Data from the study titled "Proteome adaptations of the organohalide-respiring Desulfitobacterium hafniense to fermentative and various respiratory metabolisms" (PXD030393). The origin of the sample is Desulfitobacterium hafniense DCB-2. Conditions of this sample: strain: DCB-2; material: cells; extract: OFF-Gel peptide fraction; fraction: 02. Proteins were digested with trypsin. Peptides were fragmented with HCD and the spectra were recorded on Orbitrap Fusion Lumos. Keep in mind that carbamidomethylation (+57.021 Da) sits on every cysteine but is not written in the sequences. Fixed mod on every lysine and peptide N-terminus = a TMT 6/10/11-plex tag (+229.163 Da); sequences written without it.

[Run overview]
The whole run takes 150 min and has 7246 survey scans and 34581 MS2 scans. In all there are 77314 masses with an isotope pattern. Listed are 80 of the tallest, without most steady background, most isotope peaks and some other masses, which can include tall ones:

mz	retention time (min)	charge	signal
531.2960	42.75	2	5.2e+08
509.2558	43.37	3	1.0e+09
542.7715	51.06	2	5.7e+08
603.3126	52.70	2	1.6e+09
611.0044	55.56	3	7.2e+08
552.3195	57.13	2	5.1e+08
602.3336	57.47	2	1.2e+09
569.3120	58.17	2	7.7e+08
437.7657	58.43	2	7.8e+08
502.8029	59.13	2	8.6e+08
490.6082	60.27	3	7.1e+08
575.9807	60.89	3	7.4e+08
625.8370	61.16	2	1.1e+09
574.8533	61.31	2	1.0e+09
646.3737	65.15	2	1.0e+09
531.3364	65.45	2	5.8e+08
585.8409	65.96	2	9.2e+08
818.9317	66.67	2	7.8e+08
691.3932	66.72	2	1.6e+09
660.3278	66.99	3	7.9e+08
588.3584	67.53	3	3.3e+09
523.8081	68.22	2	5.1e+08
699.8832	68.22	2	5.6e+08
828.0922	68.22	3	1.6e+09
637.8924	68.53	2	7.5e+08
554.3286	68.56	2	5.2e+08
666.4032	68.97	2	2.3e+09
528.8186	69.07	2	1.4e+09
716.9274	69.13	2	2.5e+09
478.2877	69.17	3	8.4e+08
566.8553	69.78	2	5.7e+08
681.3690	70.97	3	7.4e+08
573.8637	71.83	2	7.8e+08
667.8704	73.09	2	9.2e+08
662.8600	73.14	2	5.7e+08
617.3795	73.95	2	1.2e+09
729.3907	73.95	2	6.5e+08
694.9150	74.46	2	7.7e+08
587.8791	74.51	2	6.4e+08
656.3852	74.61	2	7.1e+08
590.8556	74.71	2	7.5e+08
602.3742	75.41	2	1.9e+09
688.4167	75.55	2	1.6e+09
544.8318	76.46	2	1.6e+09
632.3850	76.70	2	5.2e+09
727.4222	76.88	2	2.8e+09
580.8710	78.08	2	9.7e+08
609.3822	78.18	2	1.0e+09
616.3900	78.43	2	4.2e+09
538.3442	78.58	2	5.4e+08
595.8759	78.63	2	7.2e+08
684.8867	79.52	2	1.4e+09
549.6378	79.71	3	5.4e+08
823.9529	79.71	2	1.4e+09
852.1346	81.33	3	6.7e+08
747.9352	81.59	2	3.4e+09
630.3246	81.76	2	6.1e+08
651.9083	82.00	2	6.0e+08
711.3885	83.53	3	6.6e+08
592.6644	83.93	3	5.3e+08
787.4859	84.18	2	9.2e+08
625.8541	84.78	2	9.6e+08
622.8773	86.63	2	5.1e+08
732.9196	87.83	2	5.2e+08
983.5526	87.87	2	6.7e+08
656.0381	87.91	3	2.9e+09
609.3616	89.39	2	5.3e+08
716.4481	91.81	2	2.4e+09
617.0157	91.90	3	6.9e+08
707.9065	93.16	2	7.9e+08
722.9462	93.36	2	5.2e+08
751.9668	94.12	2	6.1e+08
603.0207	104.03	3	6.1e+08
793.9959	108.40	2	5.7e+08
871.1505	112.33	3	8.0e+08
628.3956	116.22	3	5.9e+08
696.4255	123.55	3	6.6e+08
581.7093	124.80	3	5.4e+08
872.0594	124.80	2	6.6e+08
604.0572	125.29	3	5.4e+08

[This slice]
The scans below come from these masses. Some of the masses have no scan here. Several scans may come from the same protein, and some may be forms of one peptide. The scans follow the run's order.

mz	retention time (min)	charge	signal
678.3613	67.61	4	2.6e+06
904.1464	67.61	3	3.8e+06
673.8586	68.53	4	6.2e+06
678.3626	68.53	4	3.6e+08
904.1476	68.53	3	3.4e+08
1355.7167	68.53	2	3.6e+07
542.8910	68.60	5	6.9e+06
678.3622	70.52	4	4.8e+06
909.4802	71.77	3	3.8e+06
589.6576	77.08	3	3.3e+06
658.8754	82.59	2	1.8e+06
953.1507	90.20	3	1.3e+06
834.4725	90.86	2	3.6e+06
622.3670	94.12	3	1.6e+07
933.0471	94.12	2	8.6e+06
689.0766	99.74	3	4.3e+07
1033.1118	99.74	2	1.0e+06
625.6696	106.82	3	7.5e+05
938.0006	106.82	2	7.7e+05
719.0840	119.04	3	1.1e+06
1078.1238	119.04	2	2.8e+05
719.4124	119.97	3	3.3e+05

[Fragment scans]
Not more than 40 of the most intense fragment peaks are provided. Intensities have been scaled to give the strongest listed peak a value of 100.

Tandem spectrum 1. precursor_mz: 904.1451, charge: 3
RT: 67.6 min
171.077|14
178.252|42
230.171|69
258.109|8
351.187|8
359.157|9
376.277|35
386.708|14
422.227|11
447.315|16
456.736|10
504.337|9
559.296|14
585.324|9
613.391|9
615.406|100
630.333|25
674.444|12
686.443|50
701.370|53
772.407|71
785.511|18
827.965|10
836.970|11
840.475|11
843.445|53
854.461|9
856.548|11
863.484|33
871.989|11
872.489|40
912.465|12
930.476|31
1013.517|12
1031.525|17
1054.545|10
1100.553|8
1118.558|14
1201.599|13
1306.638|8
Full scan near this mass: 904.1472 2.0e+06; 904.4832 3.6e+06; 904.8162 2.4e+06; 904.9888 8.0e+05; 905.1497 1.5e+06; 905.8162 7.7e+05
Plausible peptides:
  AEEAAAASTSTSTSTSTAAVAPAAK (99%)
Protein: Peptidoglycan-binding LysM (Dhaf_2242, B8FSR2)
Peak assignments:
ion	m/z
whole tag	230.171
y1	376.277
y2	447.315
b3	559.296
y4	615.406
b4	630.333
y5	686.443
b5	701.370
b6	772.407
y6	785.511
b7	843.445
y7	856.548
b8-H2O	912.465
b8	930.476
b9-H2O	1013.517
b9	1031.525
b10-H2O	1100.553
b10	1118.558
b11-H2O	1201.599
b12	1306.638

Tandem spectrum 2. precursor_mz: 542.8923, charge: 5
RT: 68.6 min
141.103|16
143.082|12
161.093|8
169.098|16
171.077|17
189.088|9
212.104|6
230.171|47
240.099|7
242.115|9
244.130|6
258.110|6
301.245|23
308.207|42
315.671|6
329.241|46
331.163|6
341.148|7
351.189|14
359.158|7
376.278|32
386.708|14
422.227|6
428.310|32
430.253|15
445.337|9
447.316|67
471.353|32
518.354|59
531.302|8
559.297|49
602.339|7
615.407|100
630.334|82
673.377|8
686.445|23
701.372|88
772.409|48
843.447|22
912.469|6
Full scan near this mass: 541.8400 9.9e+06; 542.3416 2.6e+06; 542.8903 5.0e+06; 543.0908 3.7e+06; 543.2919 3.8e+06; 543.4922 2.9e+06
The same neutral mass as scan 1, in a different charge state. The peaks in common include that scan's b4, b5, b6, b7, y1, y2, y4 and y5.
Plausible peptides:
  AEEAAAASTSTSTSTSTAAVAPAAK (90%)
Protein: Peptidoglycan-binding LysM (Dhaf_2242, B8FSR2)
Peak assignments:
ion	m/z
int(AP-CO)	141.103
int(AA)	143.082
int(ST-CO)	161.093
int(AP)	169.098
int(ST-H2O)	171.077
int(ST)	189.088
whole tag	230.171
int(TAA)	244.130
y4^2+	308.207
int(AAST)	331.163
y1	376.278
b2	430.253
y2	447.316
y3	518.354
a3	531.302
b3	559.297
a4	602.339
y4	615.407
b4	630.334
a5	673.377
y5	686.445
b5	701.372
b6	772.409
b7	843.447
b8-H2O	912.469

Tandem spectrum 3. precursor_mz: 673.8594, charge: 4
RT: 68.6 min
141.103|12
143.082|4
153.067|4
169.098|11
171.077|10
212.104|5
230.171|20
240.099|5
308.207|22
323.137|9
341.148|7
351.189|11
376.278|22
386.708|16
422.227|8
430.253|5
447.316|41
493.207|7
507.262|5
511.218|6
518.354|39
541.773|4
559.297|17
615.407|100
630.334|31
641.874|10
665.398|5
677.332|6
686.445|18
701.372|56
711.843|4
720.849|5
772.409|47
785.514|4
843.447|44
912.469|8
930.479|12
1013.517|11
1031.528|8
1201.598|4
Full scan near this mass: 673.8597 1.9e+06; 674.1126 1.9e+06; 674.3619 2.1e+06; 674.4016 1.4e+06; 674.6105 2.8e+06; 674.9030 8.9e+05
Plausible peptides:
  AEEAAAASTST(-18.01)STSTSTAAVAPAAK (15%)
  AEEAAAASTSTST(-18.01)STSTAAVAPAAK (10%)
  AEEAAAASTSTSTST(-18.01)STAAVAPAAK (10%)
  AEEAAAASTSTSTSTST(-18.01)AAVAPAAK (10%)
  something else (55%)
Localization is not certain.
Protein: Peptidoglycan-binding LysM (Dhaf_2242, B8FSR2), if the peptide is right
Peak assignments (top candidate):
ion	m/z
int(AP-CO)	141.103
int(AA)	143.082
int(ST(-18.01)-H2O)	153.067
int(AP)	169.098
int(ST(-18.01))	171.077
whole tag	230.171
y4^2+	308.207
y1	376.278
b2	430.253
y2	447.316
y3	518.354
b3	559.297
y4	615.407
b4	630.334
y5	686.445
b5	701.372
b6	772.409
y6	785.514
b7	843.447
b8-H2O	912.469
b8	930.479
b9-H2O	1013.517
b9	1031.528
b11	1201.598

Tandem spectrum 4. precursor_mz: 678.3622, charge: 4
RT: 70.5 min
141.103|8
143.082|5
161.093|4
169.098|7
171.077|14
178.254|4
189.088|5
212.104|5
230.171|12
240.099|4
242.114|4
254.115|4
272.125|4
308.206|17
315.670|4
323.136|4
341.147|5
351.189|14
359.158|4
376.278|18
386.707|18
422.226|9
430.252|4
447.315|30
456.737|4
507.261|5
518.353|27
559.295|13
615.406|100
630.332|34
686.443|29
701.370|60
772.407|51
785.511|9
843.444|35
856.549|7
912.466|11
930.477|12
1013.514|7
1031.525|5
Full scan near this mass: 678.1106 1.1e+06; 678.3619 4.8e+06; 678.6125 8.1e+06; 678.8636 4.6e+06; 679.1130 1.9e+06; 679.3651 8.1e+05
Same neutral mass as scan 2, in a different charge state, but 2 min later. Recurring here: that scan's b6, b7, y1, y2, y3, y4, y4^2+ and y5.
Plausible peptides:
  AEEAAAASTSTSTSTSTAAVAPAAK (99%)
Protein: Peptidoglycan-binding LysM (Dhaf_2242, B8FSR2)
Peak assignments:
ion	m/z
int(AP-CO)	141.103
int(AA)	143.082
int(ST-CO)	161.093
int(AP)	169.098
int(ST-H2O)	171.077
int(ST)	189.088
whole tag	230.171
int(EAA-H2O)	254.115
int(EAA)	272.125
y4^2+	308.206
y1	376.278
b2	430.252
y2	447.315
y3	518.353
b3	559.295
y4	615.406
b4	630.332
y5	686.443
b5	701.370
b6	772.407
y6	785.511
b7	843.444
y7	856.549
b8-H2O	912.466
b8	930.477
b9-H2O	1013.514
b9	1031.525

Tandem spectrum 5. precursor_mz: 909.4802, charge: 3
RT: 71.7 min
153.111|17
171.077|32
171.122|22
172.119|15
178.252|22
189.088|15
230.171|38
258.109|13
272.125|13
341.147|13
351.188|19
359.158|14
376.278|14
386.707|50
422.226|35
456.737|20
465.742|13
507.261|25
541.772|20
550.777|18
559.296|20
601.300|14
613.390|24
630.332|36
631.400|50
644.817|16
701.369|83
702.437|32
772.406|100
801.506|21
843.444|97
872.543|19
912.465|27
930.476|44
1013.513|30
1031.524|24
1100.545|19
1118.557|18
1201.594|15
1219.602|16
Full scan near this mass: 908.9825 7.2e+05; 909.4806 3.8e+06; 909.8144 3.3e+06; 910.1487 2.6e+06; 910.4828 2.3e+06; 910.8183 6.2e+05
Relative to scan 2, the neutral mass is about 15.99 Da heavier. Shared peaks include scan 2's b3, b4, b5, b6, b7 and y1. Shifted by that mass: scan 2's y4 to 631.400, y5 to 702.437.
Plausible peptides:
  AEEAAAASTSTSTSTSTAAVAP(+15.99)AAK (70%)
  something else (30%)
Protein: Peptidoglycan-binding LysM (Dhaf_2242, B8FSR2), if the peptide is right
Peak assignments:
ion	m/z
int(ST-H2O)	171.077
int(ST)	189.088
whole tag	230.171
int(EAA)	272.125
y1	376.278
b3	559.296
y4-H2O	613.390
b4	630.332
y4	631.400
b5	701.369
y5	702.437
b6	772.406
y6	801.506
b7	843.444
y7	872.543
b8-H2O	912.465
b8	930.476
b9	1031.524
b10-H2O	1100.545
b10	1118.557
b11-H2O	1201.594
b11	1219.602

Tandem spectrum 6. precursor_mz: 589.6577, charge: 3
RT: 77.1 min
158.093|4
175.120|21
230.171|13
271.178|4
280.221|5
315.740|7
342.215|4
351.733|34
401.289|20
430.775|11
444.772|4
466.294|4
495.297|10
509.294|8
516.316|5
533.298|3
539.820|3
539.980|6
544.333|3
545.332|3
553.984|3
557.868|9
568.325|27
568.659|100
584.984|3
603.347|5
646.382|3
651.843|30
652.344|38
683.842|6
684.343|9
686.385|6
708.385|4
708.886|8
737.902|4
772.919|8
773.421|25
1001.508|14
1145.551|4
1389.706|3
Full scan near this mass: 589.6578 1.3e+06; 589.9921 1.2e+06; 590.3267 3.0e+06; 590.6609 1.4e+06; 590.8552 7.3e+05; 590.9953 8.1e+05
Plausible peptides:
  KDWEM(+15.99)SDLIR (99%)
Protein: Cysteine--tRNA ligase (cysS, B8G1U2)
Peak assignments:
ion	m/z
y1-NH3	158.093
y1	175.120
whole tag	230.171
y2-NH3	271.178
b2^2+	351.733
y3	401.289
b3^2+	444.772
b4^2+	509.294
y4	516.316
precursor-CH4SO^3+	568.325
y5	603.347
b7^2+	683.842
b7^2+ isotope	684.343
y6-CH4SO	686.385
y8-CH4SO	1001.508

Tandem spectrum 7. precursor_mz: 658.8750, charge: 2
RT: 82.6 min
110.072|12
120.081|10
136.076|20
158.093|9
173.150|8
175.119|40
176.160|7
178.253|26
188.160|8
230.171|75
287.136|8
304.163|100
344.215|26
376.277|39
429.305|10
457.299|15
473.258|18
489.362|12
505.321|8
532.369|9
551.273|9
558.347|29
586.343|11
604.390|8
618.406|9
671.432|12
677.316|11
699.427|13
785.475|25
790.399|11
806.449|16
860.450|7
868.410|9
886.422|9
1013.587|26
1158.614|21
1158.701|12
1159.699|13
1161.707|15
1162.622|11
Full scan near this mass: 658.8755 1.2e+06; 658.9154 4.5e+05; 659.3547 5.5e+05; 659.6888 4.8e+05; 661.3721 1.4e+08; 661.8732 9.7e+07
Plausible peptides:
  NLTLNLDER (99%)
Protein: GP21 protein (Dhaf_4387, B8FVJ0)
Peak assignments:
ion	m/z
y1-NH3	158.093
y1	175.119
whole tag	230.171
y2-NH3	287.136
y2	304.163
b1	344.215
a2	429.305
b2	457.299
b3	558.347
b4	671.432
b5	785.475
y7	860.450
b7	1013.587

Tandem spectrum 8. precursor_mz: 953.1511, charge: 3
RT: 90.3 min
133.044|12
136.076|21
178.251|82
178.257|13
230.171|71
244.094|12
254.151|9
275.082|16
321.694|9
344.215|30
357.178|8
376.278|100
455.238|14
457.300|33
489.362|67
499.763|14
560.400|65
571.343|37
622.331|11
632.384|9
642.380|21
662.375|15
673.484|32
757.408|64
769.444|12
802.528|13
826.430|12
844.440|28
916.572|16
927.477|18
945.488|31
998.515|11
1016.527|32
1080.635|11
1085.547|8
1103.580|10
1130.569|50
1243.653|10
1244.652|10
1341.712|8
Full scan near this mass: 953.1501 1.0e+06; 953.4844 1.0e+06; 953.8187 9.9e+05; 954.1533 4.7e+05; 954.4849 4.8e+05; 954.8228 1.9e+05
Plausible peptides:
  NINADSTANINCTCYNELAIK (99%)
Protein: Homoserine dehydrogenase (Dhaf_2479, B8FU93)
Peak assignments:
ion	m/z
C(cam) immonium	133.044
Y immonium	136.076
whole tag	230.171
int(NE)	244.094
int(NC)	275.082
b1	344.215
int(NEL)	357.178
y1	376.278
b2	457.300
y2	489.362
y3	560.400
b3	571.343
b4	642.380
y4	673.484
b5	757.408
y5	802.528
b6-H2O	826.430
b6	844.440
y6	916.572
b7-H2O	927.477
b7	945.488
b8-H2O	998.515
b8	1016.527
b9	1130.569
b10	1243.653
b10 isotope	1244.652

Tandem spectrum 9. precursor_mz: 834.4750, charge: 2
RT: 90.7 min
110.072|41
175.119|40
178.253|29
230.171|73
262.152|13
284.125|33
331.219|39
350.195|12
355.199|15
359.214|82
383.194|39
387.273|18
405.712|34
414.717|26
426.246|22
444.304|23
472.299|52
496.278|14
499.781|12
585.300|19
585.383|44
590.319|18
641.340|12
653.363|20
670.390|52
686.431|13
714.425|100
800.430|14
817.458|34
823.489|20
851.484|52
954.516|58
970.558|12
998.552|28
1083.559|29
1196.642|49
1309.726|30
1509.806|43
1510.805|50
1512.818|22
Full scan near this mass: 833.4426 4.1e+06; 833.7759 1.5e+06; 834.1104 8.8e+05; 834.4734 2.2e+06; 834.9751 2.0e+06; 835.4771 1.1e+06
Plausible peptides:
  EILEHFPGEVIR (99%)
Protein: Cysteine--tRNA ligase (cysS, B8G1U2)
Peak assignments:
ion	m/z
H immonium	110.072
y1	175.119
whole tag	230.171
int(PGE)	284.125
a1	331.219
b1	359.214
int(PGEV)	383.194
y3	387.273
a2	444.304
b2	472.299
int(PGEVI)	496.278
b6^2+	499.781
b3	585.383
y10-NH3^2+	590.319
b9^2+	641.340
y6-NH3	653.363
y6	670.390
a4	686.431
b4	714.425
y7-NH3	800.430
y7	817.458
a5	823.489
b5	851.484
y8	954.516
a6	970.558
b6	998.552
y9	1083.559
y10	1196.642
y11	1309.726

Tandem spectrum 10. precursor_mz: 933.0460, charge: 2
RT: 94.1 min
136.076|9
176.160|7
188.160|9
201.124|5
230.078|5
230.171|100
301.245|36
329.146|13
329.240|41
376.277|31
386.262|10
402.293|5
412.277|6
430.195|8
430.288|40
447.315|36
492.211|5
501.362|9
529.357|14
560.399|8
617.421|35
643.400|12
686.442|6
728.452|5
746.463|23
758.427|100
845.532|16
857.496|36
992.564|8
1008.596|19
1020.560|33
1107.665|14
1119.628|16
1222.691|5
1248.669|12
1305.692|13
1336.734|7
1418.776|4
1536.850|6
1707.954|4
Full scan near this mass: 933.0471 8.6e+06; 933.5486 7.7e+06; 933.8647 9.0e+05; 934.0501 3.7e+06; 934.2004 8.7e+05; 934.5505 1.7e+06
Plausible peptides:
  VTVNDVYVEGIAK (99%)
Protein: Homoserine dehydrogenase (Dhaf_2479, B8FU93)
Peak assignments:
ion	m/z
Y immonium	136.076
int(TV)	201.124
int(ND)	230.078
whole tag	230.171
a1	301.245
int(VND)	329.146
b1	329.240
y1	376.277
a2	402.293
b2-H2O	412.277
int(TVND)	430.195
b2	430.288
y2	447.315
int(NDVY)	492.211
a3	501.362
b3	529.357
y3	560.399
y4	617.421
b4	643.400
y5-H2O	728.452
y5	746.463
b5	758.427
y6	845.532
b6	857.496
a7	992.564
y7	1008.596
b7	1020.560
y8	1107.665
b8	1119.628
y9	1222.691
b9	1248.669
b10	1305.692
y10	1336.734
b11	1418.776
y12	1536.850

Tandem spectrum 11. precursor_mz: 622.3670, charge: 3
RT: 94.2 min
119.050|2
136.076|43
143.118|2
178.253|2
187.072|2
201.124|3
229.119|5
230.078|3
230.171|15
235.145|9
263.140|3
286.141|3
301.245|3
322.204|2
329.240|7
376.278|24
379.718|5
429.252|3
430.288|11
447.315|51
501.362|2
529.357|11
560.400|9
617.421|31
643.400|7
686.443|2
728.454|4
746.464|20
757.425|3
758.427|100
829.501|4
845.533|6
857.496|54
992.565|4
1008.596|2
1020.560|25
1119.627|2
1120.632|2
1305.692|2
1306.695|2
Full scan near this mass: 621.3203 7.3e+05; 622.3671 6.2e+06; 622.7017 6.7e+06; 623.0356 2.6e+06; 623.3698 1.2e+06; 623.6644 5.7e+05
The same neutral mass as scan 10, in a different charge state and at about the same time. Shared peaks include scan 10's b10, y1, y2, y3, y4, y5, y6 and y7.
Plausible peptides:
  VTVNDVYVEGIAK (99%)
Protein: Homoserine dehydrogenase (Dhaf_2479, B8FU93)
Peak assignments:
ion	m/z
Y immonium	136.076
int(EG)	187.072
int(TV)	201.124
int(VE)	229.119
int(ND)	230.078
whole tag	230.171
int(VY-CO)	235.145
int(VY)	263.140
int(VEG)	286.141
a1	301.245
b1	329.240
y1	376.278
b2	430.288
y2	447.315
a3	501.362
b3	529.357
y3	560.400
y4	617.421
b4	643.400
y5-H2O	728.454
y5	746.464
b5	758.427
a6	829.501
y6	845.533
b6	857.496
a7	992.565
y7	1008.596
b7	1020.560
b8	1119.627
b8 isotope	1120.632
b10	1305.692
b10 isotope	1306.695

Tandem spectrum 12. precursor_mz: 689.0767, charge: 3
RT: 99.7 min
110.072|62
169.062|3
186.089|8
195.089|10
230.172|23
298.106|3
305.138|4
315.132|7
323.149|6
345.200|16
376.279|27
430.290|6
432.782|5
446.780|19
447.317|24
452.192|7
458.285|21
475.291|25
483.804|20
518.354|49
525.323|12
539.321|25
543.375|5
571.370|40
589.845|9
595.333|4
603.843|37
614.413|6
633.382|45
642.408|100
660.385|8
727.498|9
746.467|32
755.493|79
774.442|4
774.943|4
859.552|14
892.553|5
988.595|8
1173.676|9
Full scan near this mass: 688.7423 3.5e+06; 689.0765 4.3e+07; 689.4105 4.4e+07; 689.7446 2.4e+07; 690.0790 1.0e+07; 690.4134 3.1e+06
Plausible peptides:
  DLLALHGQELLDAAK (99%)
Protein: Homoserine dehydrogenase (Dhaf_2479, B8FU93)
Peak assignments:
ion	m/z
H immonium	110.072
int(GQ)	186.089
int(HG)	195.089
whole tag	230.172
int(GQE)	315.132
int(HGQ)	323.149
b1	345.200
y1	376.279
a2	430.290
b6^2+	446.780
y2	447.317
int(HGQE)	452.192
b2	458.285
b7^2+	475.291
y3	518.354
b8^2+	539.321
a3	543.375
b3	571.370
b9-NH3^2+	595.333
b9^2+	603.843
a4	614.413
y4	633.382
b4	642.408
b10^2+	660.385
a5	727.498
y5	746.467
b5	755.493
b12^2+	774.442
b12^2+ isotope	774.943
y6	859.552
b6	892.553
y7	988.595
y9	1173.676

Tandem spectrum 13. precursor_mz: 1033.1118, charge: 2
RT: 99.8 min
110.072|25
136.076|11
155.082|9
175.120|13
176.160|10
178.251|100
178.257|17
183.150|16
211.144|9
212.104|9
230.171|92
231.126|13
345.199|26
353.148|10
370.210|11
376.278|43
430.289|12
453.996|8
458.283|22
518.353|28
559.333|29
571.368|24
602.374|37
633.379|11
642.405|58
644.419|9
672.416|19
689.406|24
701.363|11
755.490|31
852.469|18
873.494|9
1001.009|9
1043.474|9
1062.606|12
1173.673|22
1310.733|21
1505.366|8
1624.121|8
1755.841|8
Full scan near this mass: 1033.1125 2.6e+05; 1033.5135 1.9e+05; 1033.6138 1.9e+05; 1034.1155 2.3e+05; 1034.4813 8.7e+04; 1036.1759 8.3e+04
Same neutral mass as scan 12, in a different charge state and at about the same time. Shared peaks include scan 12's b2, b3, b4, b5, y1, y3, y4 and y9.
Plausible peptides:
  DLLALHGQELLDAAK (99%)
Protein: Homoserine dehydrogenase (Dhaf_2479, B8FU93)
Peak assignments:
ion	m/z
H immonium	110.072
whole tag	230.171
b1	345.199
y1	376.278
a2	430.289
b2	458.283
y3	518.353
b3	571.368
y4	633.379
b4	642.405
b5	755.490
y9	1173.673
y10	1310.733

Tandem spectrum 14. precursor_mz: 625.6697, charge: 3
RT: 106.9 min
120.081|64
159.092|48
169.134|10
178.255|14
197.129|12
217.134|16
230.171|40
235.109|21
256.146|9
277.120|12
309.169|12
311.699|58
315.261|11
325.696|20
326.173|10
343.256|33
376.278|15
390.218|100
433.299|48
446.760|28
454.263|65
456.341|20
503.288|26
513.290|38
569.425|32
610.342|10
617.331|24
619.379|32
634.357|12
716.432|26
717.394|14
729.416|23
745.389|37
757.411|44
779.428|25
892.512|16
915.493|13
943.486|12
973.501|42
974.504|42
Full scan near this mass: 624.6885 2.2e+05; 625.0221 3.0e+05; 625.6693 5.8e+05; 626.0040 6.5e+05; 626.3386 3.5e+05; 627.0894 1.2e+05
Plausible peptides:
  PGEPFWESPWGK (99%)
Protein: Cysteine--tRNA ligase (cysS, B8G1U2)
Peak assignments:
ion	m/z
F immonium	120.081
W immonium	159.092
whole tag	230.171
y1	376.278
y2	433.299
b3	513.290
b4	610.342
y3	619.379
y4	716.432
a5	729.416
b5	757.411
a6	915.493
b6	943.486

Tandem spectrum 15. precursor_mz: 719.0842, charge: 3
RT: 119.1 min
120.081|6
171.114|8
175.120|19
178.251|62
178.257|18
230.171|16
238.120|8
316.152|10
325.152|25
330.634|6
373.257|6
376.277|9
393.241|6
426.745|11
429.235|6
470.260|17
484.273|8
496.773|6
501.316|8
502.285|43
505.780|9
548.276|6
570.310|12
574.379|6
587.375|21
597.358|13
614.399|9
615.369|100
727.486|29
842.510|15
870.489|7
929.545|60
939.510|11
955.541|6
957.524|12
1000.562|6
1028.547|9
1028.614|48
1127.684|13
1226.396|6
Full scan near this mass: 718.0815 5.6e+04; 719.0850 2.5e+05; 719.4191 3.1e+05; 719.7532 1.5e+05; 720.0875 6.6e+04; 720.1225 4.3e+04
Plausible peptides:
  GAGSLPTGSAVVSDIIQVVR (99%)
Protein: Homoserine dehydrogenase (Dhaf_2479, B8FU93)
Peak assignments:
ion	m/z
int(AV)	171.114
y1	175.120
whole tag	230.171
int(SDI)	316.152
y3	373.257
int(SDII)	429.235
int(DIIQ)	470.260
b4-H2O	484.273
y4	501.316
b4	502.285
a5	587.375
b5-H2O	597.358
y5	614.399
b5	615.369
y6	727.486
y7	842.510
b8	870.489
y8	929.545
b9-H2O	939.510
b9	957.524
y9	1028.614
y10	1127.684

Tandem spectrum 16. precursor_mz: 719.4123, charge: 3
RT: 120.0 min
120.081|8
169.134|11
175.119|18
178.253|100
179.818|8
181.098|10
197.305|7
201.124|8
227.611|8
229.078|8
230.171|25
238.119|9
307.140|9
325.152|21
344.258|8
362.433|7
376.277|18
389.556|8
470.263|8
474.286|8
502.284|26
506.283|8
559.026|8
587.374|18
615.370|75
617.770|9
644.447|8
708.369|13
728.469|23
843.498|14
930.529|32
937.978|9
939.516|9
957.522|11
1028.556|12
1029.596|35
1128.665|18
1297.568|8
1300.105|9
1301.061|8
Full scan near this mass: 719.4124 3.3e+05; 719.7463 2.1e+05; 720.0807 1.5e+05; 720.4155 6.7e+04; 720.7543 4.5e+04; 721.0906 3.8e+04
Against scan 15, the neutral mass is about 0.98 Da heavier. The peaks in common include that scan's b4, b5, b9 and y1. Shifted by that mass: scan 15's y6 to 728.469, y7 to 843.498, y8 to 930.529, y9 to 1029.596, y10 to 1128.665.
Plausible peptides:
  GAGSLPTGSAVVSDIIQ(+0.98)VVR (85%)
  something else (15%)
Protein: Homoserine dehydrogenase (Dhaf_2479, B8FU93)
Peak assignments:
ion	m/z
y1	175.119
int(SL)	201.124
whole tag	230.171
a4	474.286
b4	502.284
a5	587.374
b5	615.370
y6	728.469
y7	843.498
y8	930.529
b9-H2O	939.516
b9	957.522
b10	1028.556
y9	1029.596
y10	1128.665

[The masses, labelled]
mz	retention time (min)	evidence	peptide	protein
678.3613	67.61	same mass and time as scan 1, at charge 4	AEEAAAASTSTSTSTSTAAVAPAAK	Peptidoglycan-binding LysM (B8FSR2)
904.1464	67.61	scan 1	AEEAAAASTSTSTSTSTAAVAPAAK	Peptidoglycan-binding LysM (B8FSR2)
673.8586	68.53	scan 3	AEEAAAASTST(-18.01)STSTSTAAVAPAAK (only a guess)	Peptidoglycan-binding LysM (B8FSR2), if the peptide is right
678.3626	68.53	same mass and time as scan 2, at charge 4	AEEAAAASTSTSTSTSTAAVAPAAK	Peptidoglycan-binding LysM (B8FSR2)
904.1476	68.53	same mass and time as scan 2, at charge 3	AEEAAAASTSTSTSTSTAAVAPAAK	Peptidoglycan-binding LysM (B8FSR2)
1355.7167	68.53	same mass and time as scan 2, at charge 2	AEEAAAASTSTSTSTSTAAVAPAAK	Peptidoglycan-binding LysM (B8FSR2)
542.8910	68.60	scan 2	AEEAAAASTSTSTSTSTAAVAPAAK	Peptidoglycan-binding LysM (B8FSR2)
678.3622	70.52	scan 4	AEEAAAASTSTSTSTSTAAVAPAAK	Peptidoglycan-binding LysM (B8FSR2)
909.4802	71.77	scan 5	AEEAAAASTSTSTSTSTAAVAP(+15.99)AAK (uncertain)	Peptidoglycan-binding LysM (B8FSR2), if the peptide is right
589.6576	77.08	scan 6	KDWEM(+15.99)SDLIR	cysS
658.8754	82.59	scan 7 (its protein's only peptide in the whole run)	NLTLNLDER	GP21 protein (B8FVJ0) (rests on one peptide)
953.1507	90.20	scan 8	NINADSTANINCTCYNELAIK	Homoserine dehydrogenase (B8FU93)
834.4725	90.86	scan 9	EILEHFPGEVIR	cysS
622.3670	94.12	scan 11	VTVNDVYVEGIAK	Homoserine dehydrogenase (B8FU93)
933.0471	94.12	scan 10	VTVNDVYVEGIAK	Homoserine dehydrogenase (B8FU93)
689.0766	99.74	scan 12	DLLALHGQELLDAAK	Homoserine dehydrogenase (B8FU93)
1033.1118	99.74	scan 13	DLLALHGQELLDAAK	Homoserine dehydrogenase (B8FU93)
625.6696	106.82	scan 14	PGEPFWESPWGK	cysS
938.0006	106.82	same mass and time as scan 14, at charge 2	PGEPFWESPWGK	cysS
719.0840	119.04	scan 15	GAGSLPTGSAVVSDIIQVVR	Homoserine dehydrogenase (B8FU93)
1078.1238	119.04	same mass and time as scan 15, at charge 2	GAGSLPTGSAVVSDIIQVVR	Homoserine dehydrogenase (B8FU93)
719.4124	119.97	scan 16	GAGSLPTGSAVVSDIIQ(+0.98)VVR	Homoserine dehydrogenase (B8FU93)

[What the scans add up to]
- Scans 6, 9 and 14: 3 peptides of Cysteine--tRNA ligase (cysS, B8G1U2). These scans cover residues 189-200, 280-291 and 446-455 of its 477 residues.
- Scans 8, 10, 11, 12, 13, 15 and 16: 4 peptides of Homoserine dehydrogenase (Dhaf_2479, B8FU93). These scans cover residues 105-119, 217-229 and 299-339 of its 431 residues.